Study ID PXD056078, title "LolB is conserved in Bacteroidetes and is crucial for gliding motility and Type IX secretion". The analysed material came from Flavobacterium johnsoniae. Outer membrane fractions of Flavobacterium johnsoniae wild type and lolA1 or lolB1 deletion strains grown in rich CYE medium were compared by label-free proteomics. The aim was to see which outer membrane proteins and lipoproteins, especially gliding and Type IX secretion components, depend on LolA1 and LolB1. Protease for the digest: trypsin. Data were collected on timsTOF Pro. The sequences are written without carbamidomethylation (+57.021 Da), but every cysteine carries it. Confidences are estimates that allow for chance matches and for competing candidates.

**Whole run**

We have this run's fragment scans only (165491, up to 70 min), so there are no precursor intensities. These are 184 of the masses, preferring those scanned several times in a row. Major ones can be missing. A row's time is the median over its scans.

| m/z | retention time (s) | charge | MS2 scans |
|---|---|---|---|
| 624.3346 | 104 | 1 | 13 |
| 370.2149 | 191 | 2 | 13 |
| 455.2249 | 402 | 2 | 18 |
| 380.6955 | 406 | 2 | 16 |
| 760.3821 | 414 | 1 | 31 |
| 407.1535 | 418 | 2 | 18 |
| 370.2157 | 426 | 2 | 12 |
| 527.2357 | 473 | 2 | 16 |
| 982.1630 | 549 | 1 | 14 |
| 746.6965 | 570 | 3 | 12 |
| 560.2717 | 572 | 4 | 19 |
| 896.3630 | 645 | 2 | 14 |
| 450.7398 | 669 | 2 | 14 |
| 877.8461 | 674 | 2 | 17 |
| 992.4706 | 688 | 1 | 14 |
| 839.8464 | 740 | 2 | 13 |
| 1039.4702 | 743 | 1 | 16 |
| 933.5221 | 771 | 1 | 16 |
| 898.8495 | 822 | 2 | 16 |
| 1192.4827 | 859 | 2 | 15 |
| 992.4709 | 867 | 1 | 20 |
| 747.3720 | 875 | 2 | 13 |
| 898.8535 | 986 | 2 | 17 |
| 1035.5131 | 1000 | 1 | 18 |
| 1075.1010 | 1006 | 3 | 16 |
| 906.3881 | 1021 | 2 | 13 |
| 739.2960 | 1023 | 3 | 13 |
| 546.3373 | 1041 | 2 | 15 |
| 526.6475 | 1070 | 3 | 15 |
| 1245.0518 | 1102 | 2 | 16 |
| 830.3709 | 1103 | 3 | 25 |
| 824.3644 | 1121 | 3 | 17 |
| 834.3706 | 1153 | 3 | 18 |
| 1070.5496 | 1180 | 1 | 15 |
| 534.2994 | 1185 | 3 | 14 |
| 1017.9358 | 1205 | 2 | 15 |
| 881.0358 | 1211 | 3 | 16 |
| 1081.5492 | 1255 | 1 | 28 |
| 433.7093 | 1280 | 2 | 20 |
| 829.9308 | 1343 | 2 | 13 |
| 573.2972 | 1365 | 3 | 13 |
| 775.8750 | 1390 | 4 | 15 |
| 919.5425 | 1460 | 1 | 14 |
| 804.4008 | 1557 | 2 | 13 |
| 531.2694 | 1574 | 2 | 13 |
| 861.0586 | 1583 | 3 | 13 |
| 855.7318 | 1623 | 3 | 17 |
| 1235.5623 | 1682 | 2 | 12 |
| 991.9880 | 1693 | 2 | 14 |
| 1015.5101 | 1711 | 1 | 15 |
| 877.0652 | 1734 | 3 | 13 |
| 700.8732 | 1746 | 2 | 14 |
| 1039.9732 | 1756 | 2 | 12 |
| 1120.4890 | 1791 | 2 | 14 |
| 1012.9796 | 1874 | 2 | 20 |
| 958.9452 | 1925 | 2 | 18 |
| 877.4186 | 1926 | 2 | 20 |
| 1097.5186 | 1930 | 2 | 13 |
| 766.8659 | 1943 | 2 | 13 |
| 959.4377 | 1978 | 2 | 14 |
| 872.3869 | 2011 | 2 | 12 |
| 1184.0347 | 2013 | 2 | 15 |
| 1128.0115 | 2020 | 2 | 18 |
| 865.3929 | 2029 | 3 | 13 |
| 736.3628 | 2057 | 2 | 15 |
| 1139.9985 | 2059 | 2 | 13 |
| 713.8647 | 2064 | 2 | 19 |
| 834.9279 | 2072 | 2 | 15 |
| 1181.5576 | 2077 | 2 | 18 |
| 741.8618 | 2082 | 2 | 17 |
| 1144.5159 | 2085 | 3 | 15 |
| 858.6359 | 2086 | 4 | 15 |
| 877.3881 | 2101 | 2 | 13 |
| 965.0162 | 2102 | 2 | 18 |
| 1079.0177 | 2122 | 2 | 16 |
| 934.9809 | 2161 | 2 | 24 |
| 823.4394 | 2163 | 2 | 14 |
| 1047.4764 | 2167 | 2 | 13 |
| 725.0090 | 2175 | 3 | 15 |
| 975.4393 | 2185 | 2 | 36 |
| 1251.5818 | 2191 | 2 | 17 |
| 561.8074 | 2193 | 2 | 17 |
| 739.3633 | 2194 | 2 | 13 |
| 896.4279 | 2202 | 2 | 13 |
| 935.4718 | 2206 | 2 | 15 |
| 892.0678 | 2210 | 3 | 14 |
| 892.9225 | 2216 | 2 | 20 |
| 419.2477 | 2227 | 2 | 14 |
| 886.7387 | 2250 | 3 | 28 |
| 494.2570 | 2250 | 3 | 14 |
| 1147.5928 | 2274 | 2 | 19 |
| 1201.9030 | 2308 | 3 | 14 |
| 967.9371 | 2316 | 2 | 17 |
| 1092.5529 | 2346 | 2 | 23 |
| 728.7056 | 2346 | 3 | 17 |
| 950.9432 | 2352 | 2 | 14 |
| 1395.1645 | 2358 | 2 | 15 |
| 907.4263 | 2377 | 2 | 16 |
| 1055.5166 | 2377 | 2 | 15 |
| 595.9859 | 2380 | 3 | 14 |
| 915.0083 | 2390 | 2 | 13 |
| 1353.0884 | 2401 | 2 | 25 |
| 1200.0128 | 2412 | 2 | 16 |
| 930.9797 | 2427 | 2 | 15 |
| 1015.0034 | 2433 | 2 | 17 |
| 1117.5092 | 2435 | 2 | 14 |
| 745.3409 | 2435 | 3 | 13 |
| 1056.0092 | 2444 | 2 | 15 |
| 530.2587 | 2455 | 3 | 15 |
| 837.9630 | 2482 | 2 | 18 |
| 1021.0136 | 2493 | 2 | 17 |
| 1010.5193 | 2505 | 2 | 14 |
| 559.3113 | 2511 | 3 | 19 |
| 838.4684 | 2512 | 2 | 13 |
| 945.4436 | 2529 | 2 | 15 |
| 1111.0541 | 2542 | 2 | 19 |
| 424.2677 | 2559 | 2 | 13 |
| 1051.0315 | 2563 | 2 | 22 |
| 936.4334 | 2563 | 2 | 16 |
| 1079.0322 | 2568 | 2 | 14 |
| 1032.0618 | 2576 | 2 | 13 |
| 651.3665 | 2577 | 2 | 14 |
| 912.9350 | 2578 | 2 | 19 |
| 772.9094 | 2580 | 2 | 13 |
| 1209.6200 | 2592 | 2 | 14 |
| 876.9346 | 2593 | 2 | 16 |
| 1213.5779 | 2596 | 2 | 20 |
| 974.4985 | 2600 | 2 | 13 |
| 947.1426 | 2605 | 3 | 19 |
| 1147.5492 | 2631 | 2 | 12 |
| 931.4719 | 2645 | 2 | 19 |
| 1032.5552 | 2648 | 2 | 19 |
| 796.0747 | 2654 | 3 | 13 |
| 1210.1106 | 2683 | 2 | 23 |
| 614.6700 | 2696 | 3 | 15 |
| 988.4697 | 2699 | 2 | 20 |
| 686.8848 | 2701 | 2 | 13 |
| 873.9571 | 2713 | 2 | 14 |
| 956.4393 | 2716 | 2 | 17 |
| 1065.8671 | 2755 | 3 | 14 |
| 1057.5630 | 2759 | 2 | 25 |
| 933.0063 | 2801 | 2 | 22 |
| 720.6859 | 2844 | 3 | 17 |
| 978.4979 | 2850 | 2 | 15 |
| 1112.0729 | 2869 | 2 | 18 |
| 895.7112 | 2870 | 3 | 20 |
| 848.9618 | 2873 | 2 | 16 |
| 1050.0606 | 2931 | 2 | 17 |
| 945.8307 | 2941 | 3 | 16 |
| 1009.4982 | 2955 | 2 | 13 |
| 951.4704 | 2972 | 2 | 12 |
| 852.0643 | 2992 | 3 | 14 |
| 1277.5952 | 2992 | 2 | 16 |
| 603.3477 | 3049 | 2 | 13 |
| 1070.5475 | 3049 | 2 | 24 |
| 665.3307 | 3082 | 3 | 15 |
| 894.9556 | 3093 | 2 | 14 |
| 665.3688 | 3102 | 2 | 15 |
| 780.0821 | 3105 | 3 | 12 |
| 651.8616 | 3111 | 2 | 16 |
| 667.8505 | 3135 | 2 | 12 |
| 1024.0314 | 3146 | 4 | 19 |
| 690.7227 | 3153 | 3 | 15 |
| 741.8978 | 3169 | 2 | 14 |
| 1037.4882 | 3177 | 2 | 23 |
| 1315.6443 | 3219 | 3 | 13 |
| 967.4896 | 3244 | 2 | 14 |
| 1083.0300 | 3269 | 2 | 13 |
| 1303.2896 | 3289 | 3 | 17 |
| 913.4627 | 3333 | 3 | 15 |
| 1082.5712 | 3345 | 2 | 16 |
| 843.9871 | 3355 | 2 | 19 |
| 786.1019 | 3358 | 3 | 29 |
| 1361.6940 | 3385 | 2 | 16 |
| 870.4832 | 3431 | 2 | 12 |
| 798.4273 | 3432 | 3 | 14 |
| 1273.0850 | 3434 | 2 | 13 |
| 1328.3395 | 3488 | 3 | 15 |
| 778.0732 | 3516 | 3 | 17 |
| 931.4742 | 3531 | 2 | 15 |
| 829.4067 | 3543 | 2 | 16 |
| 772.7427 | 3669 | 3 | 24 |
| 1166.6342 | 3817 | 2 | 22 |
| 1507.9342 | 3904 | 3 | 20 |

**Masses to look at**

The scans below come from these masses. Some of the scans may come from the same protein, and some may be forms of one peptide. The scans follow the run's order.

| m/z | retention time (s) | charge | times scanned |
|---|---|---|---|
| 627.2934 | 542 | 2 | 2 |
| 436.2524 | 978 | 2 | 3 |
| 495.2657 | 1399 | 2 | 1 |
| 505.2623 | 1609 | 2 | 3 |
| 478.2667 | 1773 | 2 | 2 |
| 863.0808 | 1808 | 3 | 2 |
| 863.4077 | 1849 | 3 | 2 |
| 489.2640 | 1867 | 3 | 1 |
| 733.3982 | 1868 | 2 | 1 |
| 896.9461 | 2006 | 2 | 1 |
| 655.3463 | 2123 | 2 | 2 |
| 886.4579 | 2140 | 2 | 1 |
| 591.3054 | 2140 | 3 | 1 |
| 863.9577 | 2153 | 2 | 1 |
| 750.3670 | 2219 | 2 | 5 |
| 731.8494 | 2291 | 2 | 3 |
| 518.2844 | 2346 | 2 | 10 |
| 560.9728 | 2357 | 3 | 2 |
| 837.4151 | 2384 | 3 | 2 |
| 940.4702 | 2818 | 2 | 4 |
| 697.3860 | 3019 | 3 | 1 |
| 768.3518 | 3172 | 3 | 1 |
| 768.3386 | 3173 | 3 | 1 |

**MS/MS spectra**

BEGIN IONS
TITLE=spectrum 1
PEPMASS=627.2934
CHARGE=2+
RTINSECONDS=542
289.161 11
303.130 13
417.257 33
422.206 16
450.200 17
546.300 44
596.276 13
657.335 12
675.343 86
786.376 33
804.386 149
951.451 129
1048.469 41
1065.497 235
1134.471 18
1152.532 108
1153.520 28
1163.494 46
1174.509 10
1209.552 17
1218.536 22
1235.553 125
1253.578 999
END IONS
Shortlist:
1. TSNFEEEKNR (prob. 0.99)
Fragment assignments: 1253.578 is p, 1065.497 is y8, 804.386 is y6, 951.451 is y7, 1152.532 is y9, 675.343 is y5, 546.300 is y4, 1048.469 is y8-NH3, 786.376 is y6-H2O, 417.257 is y3, 450.200 is b4, 422.206 is a4, 303.130 is b3, 657.335 is y5-H2O, 289.161 is y2

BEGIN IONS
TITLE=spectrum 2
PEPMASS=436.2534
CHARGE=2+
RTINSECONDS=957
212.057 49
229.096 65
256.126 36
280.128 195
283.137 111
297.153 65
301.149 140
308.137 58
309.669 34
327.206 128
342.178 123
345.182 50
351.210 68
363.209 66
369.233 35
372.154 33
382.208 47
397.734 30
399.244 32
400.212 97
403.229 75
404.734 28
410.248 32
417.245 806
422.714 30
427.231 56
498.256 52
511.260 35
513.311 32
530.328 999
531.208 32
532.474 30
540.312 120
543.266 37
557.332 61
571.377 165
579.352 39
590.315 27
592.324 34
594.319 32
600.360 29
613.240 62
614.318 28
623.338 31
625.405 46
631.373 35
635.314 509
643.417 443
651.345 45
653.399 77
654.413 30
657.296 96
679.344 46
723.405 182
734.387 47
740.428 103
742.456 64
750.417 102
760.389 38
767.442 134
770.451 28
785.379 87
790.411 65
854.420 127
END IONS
Shortlist:
1. NNIIVNGK (prob. 0.45)
2. NNILVNGK (prob. 0.45)
These differ only by I and L, which have the same mass.
Fragment assignments for the leading candidate: 530.328 is y5, 417.245 is y4, 643.417 is y6, 301.149 is y3-NH3, 327.206 is internal IVN, 342.178 is b3, 740.428 is y7-NH3, 400.212 is y4-NH3, 229.096 is b2, 651.345 is b6-NH3, 513.311 is y5-NH3

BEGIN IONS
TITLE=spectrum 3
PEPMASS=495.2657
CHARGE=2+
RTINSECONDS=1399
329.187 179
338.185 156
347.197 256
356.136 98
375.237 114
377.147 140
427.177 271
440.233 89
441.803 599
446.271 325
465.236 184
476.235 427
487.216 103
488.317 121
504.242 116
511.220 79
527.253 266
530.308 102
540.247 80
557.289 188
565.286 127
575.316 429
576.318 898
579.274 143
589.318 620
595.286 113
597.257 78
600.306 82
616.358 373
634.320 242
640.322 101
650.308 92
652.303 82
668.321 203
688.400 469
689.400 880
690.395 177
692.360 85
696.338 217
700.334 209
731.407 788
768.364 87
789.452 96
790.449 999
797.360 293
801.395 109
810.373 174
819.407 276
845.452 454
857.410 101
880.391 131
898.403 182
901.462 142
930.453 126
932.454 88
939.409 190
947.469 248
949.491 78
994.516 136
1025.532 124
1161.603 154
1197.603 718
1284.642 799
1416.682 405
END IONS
Shortlist:
1. AETLEISAR (prob. 0.90)
Fragment assignments: 688.400 is y6, 575.316 is y5, 446.271 is y4, 901.462 is y8-NH3, 789.452 is y7

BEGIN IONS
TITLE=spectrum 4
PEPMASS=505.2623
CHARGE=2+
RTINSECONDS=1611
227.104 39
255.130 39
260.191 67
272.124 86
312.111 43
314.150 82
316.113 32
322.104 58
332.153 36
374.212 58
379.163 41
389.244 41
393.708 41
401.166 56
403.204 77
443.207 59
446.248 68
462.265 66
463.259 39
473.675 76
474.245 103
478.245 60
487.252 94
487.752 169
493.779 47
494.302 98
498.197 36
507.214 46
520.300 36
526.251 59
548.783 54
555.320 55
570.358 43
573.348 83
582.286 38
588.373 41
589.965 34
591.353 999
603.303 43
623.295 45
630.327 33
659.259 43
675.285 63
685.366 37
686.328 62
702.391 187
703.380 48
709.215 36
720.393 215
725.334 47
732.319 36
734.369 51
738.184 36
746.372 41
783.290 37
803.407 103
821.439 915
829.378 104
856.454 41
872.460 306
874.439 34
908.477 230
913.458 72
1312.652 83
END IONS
Shortlist:
1. TSTEPSFLK (prob. 0.99)
Fragment assignments: 591.353 is y5, 821.439 is y7, 908.477 is y8, 720.393 is y6, 702.391 is y6-H2O, 494.302 is y4, 272.124 is b3-H2O, 573.348 is y5-H2O, 401.166 is b4-H2O, 703.380 is y6-NH3, 227.104 is internal EP, 732.319 is b7-H2O

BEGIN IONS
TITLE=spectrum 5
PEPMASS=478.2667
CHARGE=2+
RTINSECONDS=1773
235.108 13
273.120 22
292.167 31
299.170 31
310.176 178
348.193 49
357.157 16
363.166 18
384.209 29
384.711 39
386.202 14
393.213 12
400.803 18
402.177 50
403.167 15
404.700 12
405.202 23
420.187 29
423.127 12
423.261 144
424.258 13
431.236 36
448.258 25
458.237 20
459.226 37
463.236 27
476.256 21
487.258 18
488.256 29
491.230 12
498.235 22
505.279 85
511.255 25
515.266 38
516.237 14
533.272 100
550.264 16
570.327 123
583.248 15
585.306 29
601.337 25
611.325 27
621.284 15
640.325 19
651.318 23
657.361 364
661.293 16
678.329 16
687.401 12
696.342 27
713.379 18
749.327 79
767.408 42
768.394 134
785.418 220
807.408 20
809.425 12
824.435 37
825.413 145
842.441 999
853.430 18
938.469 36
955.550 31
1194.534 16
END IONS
Shortlist:
1. LGQSFLYK (prob. 0.99)
Fragment assignments: 842.441 is y7, 657.361 is y5, 785.418 is y6, 310.176 is y2, 825.413 is y7-NH3, 423.261 is y3, 768.394 is y6-NH3, 570.327 is y4, 533.272 is b5, 505.279 is a5, 348.193 is internal SFL, 767.408 is y6-H2O, 515.266 is b5-H2O, 824.435 is y7-H2O, 292.167 is y2-H2O, 299.170 is b3, 384.209 is y6-H2O 2+, 420.187 is internal GQSF, 511.255 is internal SFLY, 273.120 is internal GQS, 363.166 is internal QSF, 386.202 is b4, 235.108 is internal SF, 809.425 is b7, 393.213 is y6 2+

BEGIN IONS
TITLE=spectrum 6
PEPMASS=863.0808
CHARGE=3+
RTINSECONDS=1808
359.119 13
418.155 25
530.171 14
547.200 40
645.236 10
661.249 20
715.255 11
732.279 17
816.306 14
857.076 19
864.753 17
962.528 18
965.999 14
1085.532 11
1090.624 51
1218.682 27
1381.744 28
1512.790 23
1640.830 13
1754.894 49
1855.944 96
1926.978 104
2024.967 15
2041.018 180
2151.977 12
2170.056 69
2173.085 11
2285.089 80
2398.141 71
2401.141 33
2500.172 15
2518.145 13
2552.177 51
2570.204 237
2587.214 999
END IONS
Shortlist:
1. STNDENATNQMYQKPNGTLLGYK (prob. 0.99)
Fragment assignments: 2587.214 is p, 2041.018 is y18, 1926.978 is y17, 1855.944 is y16, 2285.089 is y20, 2170.056 is y19, 1090.624 is y10, 1754.894 is y15, 547.200 is b5, 1381.744 is y12, 1218.682 is y11, 418.155 is b4, 1512.790 is y13, 661.249 is b6, 857.076 is p-H2O 3+, 962.528 is y9, 732.279 is b7, 2500.172 is y22, 530.171 is b5-NH3, 816.306 is b8-NH3, 359.119 is internal NDE, 1640.830 is y14, 1085.532 is y19 2+, 715.255 is b7-NH3

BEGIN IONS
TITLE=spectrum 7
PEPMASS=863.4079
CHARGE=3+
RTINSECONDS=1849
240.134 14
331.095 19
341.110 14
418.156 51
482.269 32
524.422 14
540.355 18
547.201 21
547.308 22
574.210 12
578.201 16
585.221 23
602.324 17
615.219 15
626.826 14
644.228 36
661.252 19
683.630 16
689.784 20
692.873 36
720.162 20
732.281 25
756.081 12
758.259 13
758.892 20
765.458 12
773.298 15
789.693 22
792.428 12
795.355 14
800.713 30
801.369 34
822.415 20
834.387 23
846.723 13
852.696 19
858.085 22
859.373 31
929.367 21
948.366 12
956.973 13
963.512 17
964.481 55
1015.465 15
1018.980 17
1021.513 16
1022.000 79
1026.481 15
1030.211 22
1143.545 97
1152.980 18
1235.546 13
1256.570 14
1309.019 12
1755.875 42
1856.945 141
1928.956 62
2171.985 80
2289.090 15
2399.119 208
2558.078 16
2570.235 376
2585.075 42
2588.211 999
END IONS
Compared with scan 6, this peptide measures about 0.98 Da heavier. Shared peaks include that scan's b4, b5, b6 and b7. Shifted by that mass: that scan's y9 to 963.512, y15 to 1755.875, y16 to 1856.945.
Shortlist:
1. STNDENATNQMYQKPN[Deamidated]GTLLGYK (prob. 0.75)
Fragment assignments: 2588.211 is p, 1856.945 is y16, 1143.545 is y20 2+, 964.481 is y17 2+, 418.156 is b4, 1755.875 is y15, 644.228 is b6-NH3, 482.269 is y9 2+, 800.713 is y21 3+, 732.281 is b7, 929.367 is b9-H2O, 547.201 is b5, 661.252 is b6, 963.512 is y9, 1021.513 is y18 2+

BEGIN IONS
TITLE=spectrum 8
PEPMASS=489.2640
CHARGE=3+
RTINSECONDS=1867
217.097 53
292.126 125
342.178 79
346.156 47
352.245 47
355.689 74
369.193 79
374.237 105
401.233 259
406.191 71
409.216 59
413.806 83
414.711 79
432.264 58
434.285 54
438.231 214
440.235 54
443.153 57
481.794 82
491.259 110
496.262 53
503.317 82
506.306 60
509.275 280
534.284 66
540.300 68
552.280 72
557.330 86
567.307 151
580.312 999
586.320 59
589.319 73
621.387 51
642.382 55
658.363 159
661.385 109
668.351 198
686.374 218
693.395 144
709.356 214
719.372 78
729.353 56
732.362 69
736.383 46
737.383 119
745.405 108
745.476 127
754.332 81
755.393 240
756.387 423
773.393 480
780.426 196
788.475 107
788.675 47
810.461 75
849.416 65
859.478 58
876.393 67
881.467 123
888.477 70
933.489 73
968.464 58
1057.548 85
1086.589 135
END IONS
Shortlist:
1. RMIPSTSIAAGFSK (prob. 0.99)
Fragment assignments: 580.312 is y6, 773.393 is b7, 509.275 is y5, 401.233 is b3, 755.393 is b7-H2O, 686.374 is b6, 438.231 is y4, 668.351 is b6-H2O, 780.426 is y8, 567.307 is b5-H2O, 693.395 is y7, 881.467 is y9, 491.259 is y5-H2O, 745.405 is a7, 534.284 is b11-H2O 2+

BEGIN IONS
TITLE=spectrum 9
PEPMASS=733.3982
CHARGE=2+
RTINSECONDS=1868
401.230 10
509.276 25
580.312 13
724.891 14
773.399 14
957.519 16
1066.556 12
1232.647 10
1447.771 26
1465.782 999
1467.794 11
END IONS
The same neutral mass as scan 8, at another charge and at about the same time. Recurring here: scan 8's b3, b7, y5 and y6.
Shortlist:
1. RMIPSTSIAAGFSK (prob. 0.85)
Fragment assignments: 1465.782 is p, 509.276 is y5, 957.519 is b9, 724.891 is p-NH3 2+, 773.399 is b7, 580.312 is y6, 1232.647 is b12, 401.230 is b3

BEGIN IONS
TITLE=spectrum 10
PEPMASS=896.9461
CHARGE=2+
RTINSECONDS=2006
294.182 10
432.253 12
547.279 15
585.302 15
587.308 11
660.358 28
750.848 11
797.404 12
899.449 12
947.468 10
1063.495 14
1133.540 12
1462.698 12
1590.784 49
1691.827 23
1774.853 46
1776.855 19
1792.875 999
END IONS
Shortlist:
1. TTKTDLADNTFYQFK (prob. 0.90)
Fragment assignments: 1792.875 is p, 1590.784 is y13, 660.358 is b6, 1691.827 is y14, 547.279 is b5, 585.302 is y4, 1133.540 is y9, 432.253 is b4, 1462.698 is y12, 294.182 is y2, 947.468 is y7

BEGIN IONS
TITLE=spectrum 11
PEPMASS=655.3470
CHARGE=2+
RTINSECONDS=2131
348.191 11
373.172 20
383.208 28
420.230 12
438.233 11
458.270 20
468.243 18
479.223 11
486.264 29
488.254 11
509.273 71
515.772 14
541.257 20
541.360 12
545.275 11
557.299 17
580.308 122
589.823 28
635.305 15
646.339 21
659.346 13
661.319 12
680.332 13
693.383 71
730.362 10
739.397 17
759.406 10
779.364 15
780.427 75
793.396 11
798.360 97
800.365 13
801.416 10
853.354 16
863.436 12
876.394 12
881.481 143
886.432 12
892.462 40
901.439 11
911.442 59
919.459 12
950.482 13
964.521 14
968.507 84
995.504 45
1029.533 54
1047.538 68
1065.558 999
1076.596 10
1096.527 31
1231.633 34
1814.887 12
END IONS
Compared with scan 8, this peptide measures about 156.09 Da lighter. Recurring here: scan 8's y4, y5, y6, y7, y8 and y9.
Shortlist:
1. MIPSTSIAAGFSK (prob. 0.99)
Fragment assignments: 1065.558 is y11, 881.481 is y9, 580.308 is y6, 968.507 is y10, 780.427 is y8, 693.383 is y7, 509.273 is y5, 1047.538 is y11-H2O, 589.823 is y12 2+, 646.339 is p-H2O 2+, 373.172 is internal PSTS, 950.482 is y10-H2O, 420.230 is y4-H2O, 438.233 is y4, 801.416 is b8

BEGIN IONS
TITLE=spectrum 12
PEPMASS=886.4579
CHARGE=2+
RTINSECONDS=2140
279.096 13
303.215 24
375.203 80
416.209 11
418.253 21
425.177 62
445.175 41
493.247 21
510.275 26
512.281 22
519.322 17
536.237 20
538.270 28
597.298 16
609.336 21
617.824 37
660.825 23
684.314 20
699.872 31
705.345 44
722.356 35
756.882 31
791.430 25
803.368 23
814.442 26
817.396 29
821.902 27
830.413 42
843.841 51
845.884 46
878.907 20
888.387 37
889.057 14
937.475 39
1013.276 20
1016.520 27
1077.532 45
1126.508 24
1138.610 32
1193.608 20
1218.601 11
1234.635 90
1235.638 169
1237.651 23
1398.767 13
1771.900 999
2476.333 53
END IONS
Shortlist:
1. IFNYPSIQYEVDKR (prob. 0.90)
Fragment assignments: 1771.900 is p, 1234.635 is y10, 375.203 is b3, 937.475 is y7, 617.824 is y10 2+, 722.356 is b6, 538.270 is b4, 510.275 is a4, 303.215 is y2

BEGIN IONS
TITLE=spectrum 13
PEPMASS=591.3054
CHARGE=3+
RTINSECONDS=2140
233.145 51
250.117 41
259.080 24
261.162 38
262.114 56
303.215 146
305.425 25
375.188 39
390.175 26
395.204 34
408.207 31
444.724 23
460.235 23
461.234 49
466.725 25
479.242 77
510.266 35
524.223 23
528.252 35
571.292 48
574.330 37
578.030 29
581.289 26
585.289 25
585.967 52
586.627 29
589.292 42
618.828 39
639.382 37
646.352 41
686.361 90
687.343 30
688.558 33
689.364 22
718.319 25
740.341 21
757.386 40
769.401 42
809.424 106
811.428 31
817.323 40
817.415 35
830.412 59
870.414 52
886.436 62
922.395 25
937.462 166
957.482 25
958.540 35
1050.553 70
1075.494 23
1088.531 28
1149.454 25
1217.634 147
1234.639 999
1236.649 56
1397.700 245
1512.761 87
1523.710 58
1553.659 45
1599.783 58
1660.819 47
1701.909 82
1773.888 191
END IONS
Same neutral mass as scan 12, at another charge and at about the same time. Recurring here: that scan's y2, y7 and y10.
Shortlist:
1. IFNYPSIQYEVDKR (prob. 0.99)
Fragment assignments: 1234.639 is y10, 1397.700 is y11, 937.462 is y7, 1217.634 is y10-NH3, 303.215 is y2, 809.424 is y6, 1050.553 is y8, 646.352 is y5, 261.162 is b2, 817.415 is b7-H2O, 460.235 is y7-H2O 2+

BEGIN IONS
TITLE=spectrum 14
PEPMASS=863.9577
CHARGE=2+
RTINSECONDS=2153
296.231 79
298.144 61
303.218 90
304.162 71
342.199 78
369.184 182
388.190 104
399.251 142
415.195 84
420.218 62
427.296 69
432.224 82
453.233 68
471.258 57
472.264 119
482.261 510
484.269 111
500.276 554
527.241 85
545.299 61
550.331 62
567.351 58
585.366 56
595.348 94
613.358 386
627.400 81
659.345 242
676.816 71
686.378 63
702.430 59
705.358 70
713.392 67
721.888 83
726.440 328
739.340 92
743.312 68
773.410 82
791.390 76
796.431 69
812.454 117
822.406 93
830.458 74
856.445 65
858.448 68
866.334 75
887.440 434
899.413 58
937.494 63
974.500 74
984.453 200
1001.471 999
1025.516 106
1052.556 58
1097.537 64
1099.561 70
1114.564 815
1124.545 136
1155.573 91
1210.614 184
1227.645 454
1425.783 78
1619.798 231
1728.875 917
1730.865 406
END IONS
Shortlist:
1. ADVTLIINNNNIQER (prob. 0.99)
Fragment assignments: 1001.471 is y8, 1114.564 is y9, 500.276 is b5, 482.261 is b5-H2O, 1227.645 is y10, 887.440 is y7, 613.358 is b6, 726.440 is b7, 659.345 is y5, 984.453 is y8-NH3, 1210.614 is y10-NH3, 369.184 is b4-H2O, 595.348 is b6-H2O, 415.195 is y3-NH3, 432.224 is y3, 304.162 is y2, 1097.537 is y9-NH3, 937.494 is b9-NH3, 545.299 is y4

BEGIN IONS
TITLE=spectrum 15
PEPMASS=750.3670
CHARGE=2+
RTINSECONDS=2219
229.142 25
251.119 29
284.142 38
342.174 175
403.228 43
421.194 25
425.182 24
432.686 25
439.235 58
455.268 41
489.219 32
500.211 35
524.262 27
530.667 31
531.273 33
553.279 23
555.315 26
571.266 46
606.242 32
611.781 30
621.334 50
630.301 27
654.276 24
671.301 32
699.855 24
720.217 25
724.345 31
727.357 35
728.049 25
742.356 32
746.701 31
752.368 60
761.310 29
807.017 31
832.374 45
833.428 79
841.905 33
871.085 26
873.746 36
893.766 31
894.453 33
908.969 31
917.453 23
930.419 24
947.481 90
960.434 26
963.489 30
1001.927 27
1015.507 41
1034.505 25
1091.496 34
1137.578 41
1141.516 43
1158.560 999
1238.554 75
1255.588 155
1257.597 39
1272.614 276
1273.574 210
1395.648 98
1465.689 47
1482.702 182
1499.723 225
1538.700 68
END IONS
Shortlist:
1. NLNPNNYFNVYK (prob. 0.99)
Fragment assignments: 1158.560 is y9, 1272.614 is y10, 342.174 is b3, 1255.588 is y10-NH3, 947.481 is y7, 833.428 is y6, 439.235 is b4, 571.266 is y9-NH3 2+, 1091.496 is b9, 960.434 is b8-NH3, 553.279 is b5

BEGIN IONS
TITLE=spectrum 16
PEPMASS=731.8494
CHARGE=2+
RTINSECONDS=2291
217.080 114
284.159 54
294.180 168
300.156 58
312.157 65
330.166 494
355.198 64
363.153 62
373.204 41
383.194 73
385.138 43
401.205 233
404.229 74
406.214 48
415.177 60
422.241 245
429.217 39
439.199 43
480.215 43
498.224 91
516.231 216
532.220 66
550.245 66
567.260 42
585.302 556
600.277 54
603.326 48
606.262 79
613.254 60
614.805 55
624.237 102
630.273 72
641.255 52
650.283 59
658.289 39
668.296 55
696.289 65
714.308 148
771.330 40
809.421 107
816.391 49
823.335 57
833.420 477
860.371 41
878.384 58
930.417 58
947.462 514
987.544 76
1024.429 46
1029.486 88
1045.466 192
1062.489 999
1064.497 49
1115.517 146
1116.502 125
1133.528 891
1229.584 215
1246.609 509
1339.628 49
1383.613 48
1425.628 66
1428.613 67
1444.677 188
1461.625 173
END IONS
Compared with scan 10, this peptide measures about 330.19 Da lighter. Recurring here: that scan's y2, y4, y7 and y9. Moved by the same mass: scan 10's b5 to 217.080 (b2 here), b6 to 330.166 (b3 here).
Shortlist:
1. TDLADNTFYQFK (prob. 0.99)
Fragment assignments: 1062.489 is y8, 1133.528 is y9, 585.302 is y4, 947.462 is y7, 1246.609 is y10, 330.166 is b3, 833.420 is y6, 422.241 is y3, 401.205 is b4, 516.231 is b5, 1229.584 is y10-NH3, 1045.466 is y8-NH3, 294.180 is y2, 1115.517 is y9-H2O, 1116.502 is y9-NH3, 217.080 is b2, 498.224 is b5-H2O, 404.229 is y3-H2O, 383.194 is b4-H2O, 630.273 is b6, 312.157 is b3-H2O, 613.254 is b6-NH3, 300.156 is internal DLA, 878.384 is b8, 614.805 is y10-H2O 2+, 816.391 is y6-NH3, 1024.429 is b9-NH3, 439.199 is internal FYQ, 567.260 is y9 2+, 860.371 is b8-H2O

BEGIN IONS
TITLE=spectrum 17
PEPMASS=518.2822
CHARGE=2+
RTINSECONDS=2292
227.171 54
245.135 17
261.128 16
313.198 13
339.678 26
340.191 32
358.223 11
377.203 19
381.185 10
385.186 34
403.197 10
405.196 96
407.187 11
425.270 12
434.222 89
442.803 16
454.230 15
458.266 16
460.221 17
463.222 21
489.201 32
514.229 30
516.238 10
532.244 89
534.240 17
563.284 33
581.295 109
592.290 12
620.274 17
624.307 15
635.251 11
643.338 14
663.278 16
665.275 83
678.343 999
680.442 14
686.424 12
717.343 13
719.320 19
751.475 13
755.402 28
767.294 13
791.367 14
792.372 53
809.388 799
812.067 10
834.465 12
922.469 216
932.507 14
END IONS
Shortlist:
1. ILMPFGTEK (prob. 0.99)
Fragment assignments: 678.343 is y6, 809.388 is y7, 922.469 is y8, 581.295 is y5, 405.196 is y7 2+, 434.222 is y4, 227.171 is b2, 792.372 is y7-NH3, 563.284 is y5-H2O, 339.678 is y6 2+, 377.203 is y3, 791.367 is y7-H2O, 358.223 is b3, 403.197 is internal PFGT

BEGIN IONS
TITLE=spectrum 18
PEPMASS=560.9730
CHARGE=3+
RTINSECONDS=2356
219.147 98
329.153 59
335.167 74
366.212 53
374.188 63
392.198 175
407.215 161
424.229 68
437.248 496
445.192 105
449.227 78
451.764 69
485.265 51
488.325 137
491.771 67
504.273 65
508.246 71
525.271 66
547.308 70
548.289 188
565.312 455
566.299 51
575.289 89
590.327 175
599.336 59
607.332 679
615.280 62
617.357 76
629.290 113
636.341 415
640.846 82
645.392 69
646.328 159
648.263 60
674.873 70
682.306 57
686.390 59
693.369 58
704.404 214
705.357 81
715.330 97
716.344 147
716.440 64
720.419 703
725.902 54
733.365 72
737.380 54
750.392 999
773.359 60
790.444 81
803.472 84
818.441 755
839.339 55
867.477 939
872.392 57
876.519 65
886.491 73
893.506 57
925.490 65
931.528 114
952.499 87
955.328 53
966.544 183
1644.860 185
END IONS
Shortlist:
1. NTVKFDLLNAQYVR (prob. 0.99)
Fragment assignments: 750.392 is y6, 818.441 is b7, 437.248 is y3, 565.312 is y4, 636.341 is y5, 548.289 is y4-NH3, 590.327 is b5, 931.528 is b8, 790.444 is a7, 705.357 is b6, 733.365 is y6-NH3, 674.873 is y11-H2O 2+

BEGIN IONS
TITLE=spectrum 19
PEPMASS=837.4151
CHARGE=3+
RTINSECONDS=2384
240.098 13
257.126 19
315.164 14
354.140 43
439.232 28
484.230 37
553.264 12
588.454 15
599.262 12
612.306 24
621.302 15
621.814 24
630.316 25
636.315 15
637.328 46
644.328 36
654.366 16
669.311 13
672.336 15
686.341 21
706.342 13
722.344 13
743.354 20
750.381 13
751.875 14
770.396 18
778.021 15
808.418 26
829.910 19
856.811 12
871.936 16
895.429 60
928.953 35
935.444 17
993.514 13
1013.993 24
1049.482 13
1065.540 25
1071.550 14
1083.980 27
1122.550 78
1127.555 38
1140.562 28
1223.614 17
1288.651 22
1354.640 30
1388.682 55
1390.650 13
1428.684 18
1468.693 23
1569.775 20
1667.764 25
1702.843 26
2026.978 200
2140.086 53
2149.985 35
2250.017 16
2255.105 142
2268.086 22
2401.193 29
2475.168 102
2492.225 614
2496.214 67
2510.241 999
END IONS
Shortlist:
1. QQNIGLDKENFTGGISYNWTPK (prob. 0.99)
Fragment assignments: 2510.241 is p, 2026.978 is y18, 1122.550 is y10, 895.429 is y7, 1388.682 is b12, 2140.086 is y19, 637.328 is b6-NH3, 354.140 is b3-NH3, 1127.555 is y20 2+, 644.328 is b11 2+, 928.953 is y16 2+, 1140.562 is b10, 808.418 is b15 2+, 1702.843 is b16, 1065.540 is y9, 612.306 is y11 2+, 1013.993 is y18 2+, 686.341 is b12-NH3 2+, 743.354 is b14-NH3 2+, 257.126 is b2, 1428.684 is b13-NH3, 1223.614 is y11, 2250.017 is b20-NH3, 654.366 is b6, 751.875 is b14 2+, 240.098 is b2-NH3, 553.264 is y10-NH3 2+

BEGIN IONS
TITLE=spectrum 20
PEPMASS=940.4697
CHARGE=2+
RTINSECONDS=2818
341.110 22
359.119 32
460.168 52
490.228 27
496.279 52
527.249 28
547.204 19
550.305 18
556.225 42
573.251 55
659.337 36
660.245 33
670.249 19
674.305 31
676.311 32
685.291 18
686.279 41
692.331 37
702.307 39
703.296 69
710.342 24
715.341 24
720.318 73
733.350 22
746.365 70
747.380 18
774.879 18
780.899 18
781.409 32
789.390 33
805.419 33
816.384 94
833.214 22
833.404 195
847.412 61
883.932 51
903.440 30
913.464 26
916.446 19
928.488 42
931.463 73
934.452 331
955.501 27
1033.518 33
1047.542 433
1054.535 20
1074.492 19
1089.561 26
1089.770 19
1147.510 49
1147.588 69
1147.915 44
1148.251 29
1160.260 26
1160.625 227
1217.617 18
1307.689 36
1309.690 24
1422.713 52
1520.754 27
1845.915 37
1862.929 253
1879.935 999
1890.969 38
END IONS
Shortlist:
1. LTENDFILSTSYTFTK (prob. 0.99)
Fragment assignments: 1879.935 is p, 1047.542 is y9, 934.452 is y8, 1160.625 is y10, 833.404 is b7, 816.384 is b7-NH3, 931.463 is p-H2O 2+, 720.318 is b6, 746.365 is y6, 703.296 is b6-NH3, 847.412 is y7, 573.251 is b5, 1422.713 is y12, 496.279 is y4, 460.168 is internal TEND, 883.932 is y15 2+, 928.488 is b8-H2O, 556.225 is b5-NH3, 702.307 is b6-H2O, 659.337 is y5, 1307.689 is y11, 1033.518 is b9, 359.119 is internal END, 490.228 is internal NDFI, 341.110 is internal END-H2O, 916.446 is y8-H2O

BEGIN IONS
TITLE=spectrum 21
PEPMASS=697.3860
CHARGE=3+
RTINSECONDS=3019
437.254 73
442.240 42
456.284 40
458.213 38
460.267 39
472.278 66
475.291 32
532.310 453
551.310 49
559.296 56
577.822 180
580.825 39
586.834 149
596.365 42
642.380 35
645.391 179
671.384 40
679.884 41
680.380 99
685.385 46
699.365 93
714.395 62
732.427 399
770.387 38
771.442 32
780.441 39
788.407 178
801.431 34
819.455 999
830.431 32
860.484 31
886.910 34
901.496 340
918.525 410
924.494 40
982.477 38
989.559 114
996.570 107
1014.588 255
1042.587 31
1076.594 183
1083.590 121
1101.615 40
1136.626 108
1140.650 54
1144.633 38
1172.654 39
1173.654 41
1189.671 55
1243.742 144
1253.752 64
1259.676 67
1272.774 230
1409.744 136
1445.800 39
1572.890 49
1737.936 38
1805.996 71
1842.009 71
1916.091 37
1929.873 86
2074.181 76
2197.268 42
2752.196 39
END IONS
Shortlist:
1. TKIESAGTLLSAVSSIGNLTK (prob. 0.90)
Fragment assignments: 819.455 is y8, 532.310 is y5, 918.525 is y9, 732.427 is y7, 901.496 is b9, 1014.588 is b10, 1076.594 is y11, 577.822 is b12-H2O 2+, 645.391 is y6, 788.407 is b8, 586.834 is b12 2+, 1083.590 is b11-H2O, 989.559 is y10, 996.570 is b10-H2O, 472.278 is b4, 714.395 is b15-H2O 2+, 1189.671 is y12, 551.310 is b11 2+, 442.240 is b9-H2O 2+, 679.884 is b14 2+, 1173.654 is b12 M+1, 1101.615 is b11, 1172.654 is b12, 1445.800 is b15, 801.431 is y8-H2O, 475.291 is y4

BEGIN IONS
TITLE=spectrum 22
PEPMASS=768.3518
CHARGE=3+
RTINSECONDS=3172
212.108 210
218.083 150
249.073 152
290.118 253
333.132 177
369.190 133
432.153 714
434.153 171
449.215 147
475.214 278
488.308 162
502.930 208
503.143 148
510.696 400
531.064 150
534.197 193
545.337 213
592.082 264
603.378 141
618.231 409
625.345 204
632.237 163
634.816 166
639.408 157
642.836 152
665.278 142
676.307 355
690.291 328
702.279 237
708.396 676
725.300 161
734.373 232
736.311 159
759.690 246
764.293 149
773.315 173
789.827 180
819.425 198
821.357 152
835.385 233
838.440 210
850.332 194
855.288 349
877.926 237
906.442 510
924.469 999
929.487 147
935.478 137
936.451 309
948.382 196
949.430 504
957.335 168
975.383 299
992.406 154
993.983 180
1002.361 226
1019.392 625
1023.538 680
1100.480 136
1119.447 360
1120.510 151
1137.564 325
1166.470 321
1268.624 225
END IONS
Shortlist:
1. DMANPNDNFFNVSEYGLDLK (prob. 0.90)
Fragment assignments: 924.469 is y8, 432.153 is b4, 1023.538 is y9, 708.396 is y6, 1019.392 is b9, 906.442 is y8-H2O, 855.288 is b8-NH3, 1137.564 is y10, 1166.470 is b10, 936.451 is y16 2+, 290.118 is a3, 1002.361 is b9-NH3, 545.337 is y5, 819.425 is y7-H2O, 488.308 is y4, 642.836 is y11 2+

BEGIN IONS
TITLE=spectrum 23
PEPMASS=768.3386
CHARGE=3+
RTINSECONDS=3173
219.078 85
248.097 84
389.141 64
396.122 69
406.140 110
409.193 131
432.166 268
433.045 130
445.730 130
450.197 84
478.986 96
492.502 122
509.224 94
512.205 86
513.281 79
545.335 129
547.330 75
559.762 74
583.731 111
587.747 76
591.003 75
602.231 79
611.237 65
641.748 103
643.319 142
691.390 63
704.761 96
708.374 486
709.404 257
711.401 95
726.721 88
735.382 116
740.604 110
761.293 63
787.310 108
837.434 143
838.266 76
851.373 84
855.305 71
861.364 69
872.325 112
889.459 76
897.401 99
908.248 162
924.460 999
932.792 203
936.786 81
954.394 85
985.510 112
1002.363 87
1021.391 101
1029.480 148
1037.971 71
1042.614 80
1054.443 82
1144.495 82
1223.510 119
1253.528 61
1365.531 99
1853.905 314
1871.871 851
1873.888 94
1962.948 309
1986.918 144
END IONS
Shortlist:
1. DMANPNDNFFNVSEYGLDLK (prob. 0.90)
Fragment assignments: 924.460 is y8, 1871.871 is y16, 1853.905 is y16-H2O, 837.434 is y7, 545.335 is y5, 872.325 is b8, 1002.363 is b9-NH3, 219.078 is a2, 855.305 is b8-NH3

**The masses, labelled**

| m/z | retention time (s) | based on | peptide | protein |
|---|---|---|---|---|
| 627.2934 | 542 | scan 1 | TSNFEEEKNR | Surface antigen (D15) (A5FJW8) |
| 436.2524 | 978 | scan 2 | NNIIVNGK (I or L uncertain) | Surface antigen (D15) (A5FJW8) |
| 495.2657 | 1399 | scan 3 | AETLEISAR | Surface antigen (D15) (A5FJW8) |
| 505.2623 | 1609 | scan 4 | TSTEPSFLK | Surface antigen (D15) (A5FJW8) |
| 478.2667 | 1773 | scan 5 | LGQSFLYK | Surface antigen (D15) (A5FJW8) |
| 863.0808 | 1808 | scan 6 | STNDENATNQMYQKPNGTLLGYK | Surface antigen (D15) (A5FJW8) |
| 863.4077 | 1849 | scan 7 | STNDENATNQMYQKPN[Deamidated]GTLLGYK (uncertain) | Surface antigen (D15) (A5FJW8), if the peptide is right |
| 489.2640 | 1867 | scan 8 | RMIPSTSIAAGFSK | Surface antigen (D15) (A5FJW8) |
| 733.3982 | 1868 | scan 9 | RMIPSTSIAAGFSK | Surface antigen (D15) (A5FJW8) |
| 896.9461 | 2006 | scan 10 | TTKTDLADNTFYQFK | Surface antigen (D15) (A5FJW8) |
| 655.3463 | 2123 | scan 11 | MIPSTSIAAGFSK | Surface antigen (D15) (A5FJW8) |
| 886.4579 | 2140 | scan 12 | IFNYPSIQYEVDKR | Surface antigen (D15) (A5FJW8) |
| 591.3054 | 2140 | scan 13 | IFNYPSIQYEVDKR | Surface antigen (D15) (A5FJW8) |
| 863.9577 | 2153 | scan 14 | ADVTLIINNNNIQER | Surface antigen (D15) (A5FJW8) |
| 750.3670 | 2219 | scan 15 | NLNPNNYFNVYK | Surface antigen (D15) (A5FJW8) |
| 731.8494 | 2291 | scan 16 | TDLADNTFYQFK | Surface antigen (D15) (A5FJW8) |
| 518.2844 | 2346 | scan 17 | ILMPFGTEK | Surface antigen (D15) (A5FJW8) |
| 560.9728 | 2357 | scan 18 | NTVKFDLLNAQYVR | Surface antigen (D15) (A5FJW8) |
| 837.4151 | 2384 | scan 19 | QQNIGLDKENFTGGISYNWTPK | Surface antigen (D15) (A5FJW8) |
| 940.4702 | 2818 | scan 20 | LTENDFILSTSYTFTK | Surface antigen (D15) (A5FJW8) |
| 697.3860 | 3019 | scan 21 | TKIESAGTLLSAVSSIGNLTK | Surface antigen (D15) (A5FJW8) |
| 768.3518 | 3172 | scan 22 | DMANPNDNFFNVSEYGLDLK | Surface antigen (D15) (A5FJW8) |
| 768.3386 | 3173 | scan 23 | DMANPNDNFFNVSEYGLDLK | Surface antigen (D15) (A5FJW8) |

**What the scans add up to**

- Scans 1, 2, 3, 4, 5, 6, 8, 9, 10, 11, 12, 13, 14, 15, 16, 17, 18, 19, 20, 21, 22 and 23: 19 peptides of Surface antigen (D15) (Fjoh_1464, A5FJW8). These scans cover residues 37-67, 110-117, 203-211, 218-227, 258-272, 356-369, 421-429, 437-456, 462-470, 475-510, 513-538 and 604-655 of its 851 residues. Scan 7 may belong here too.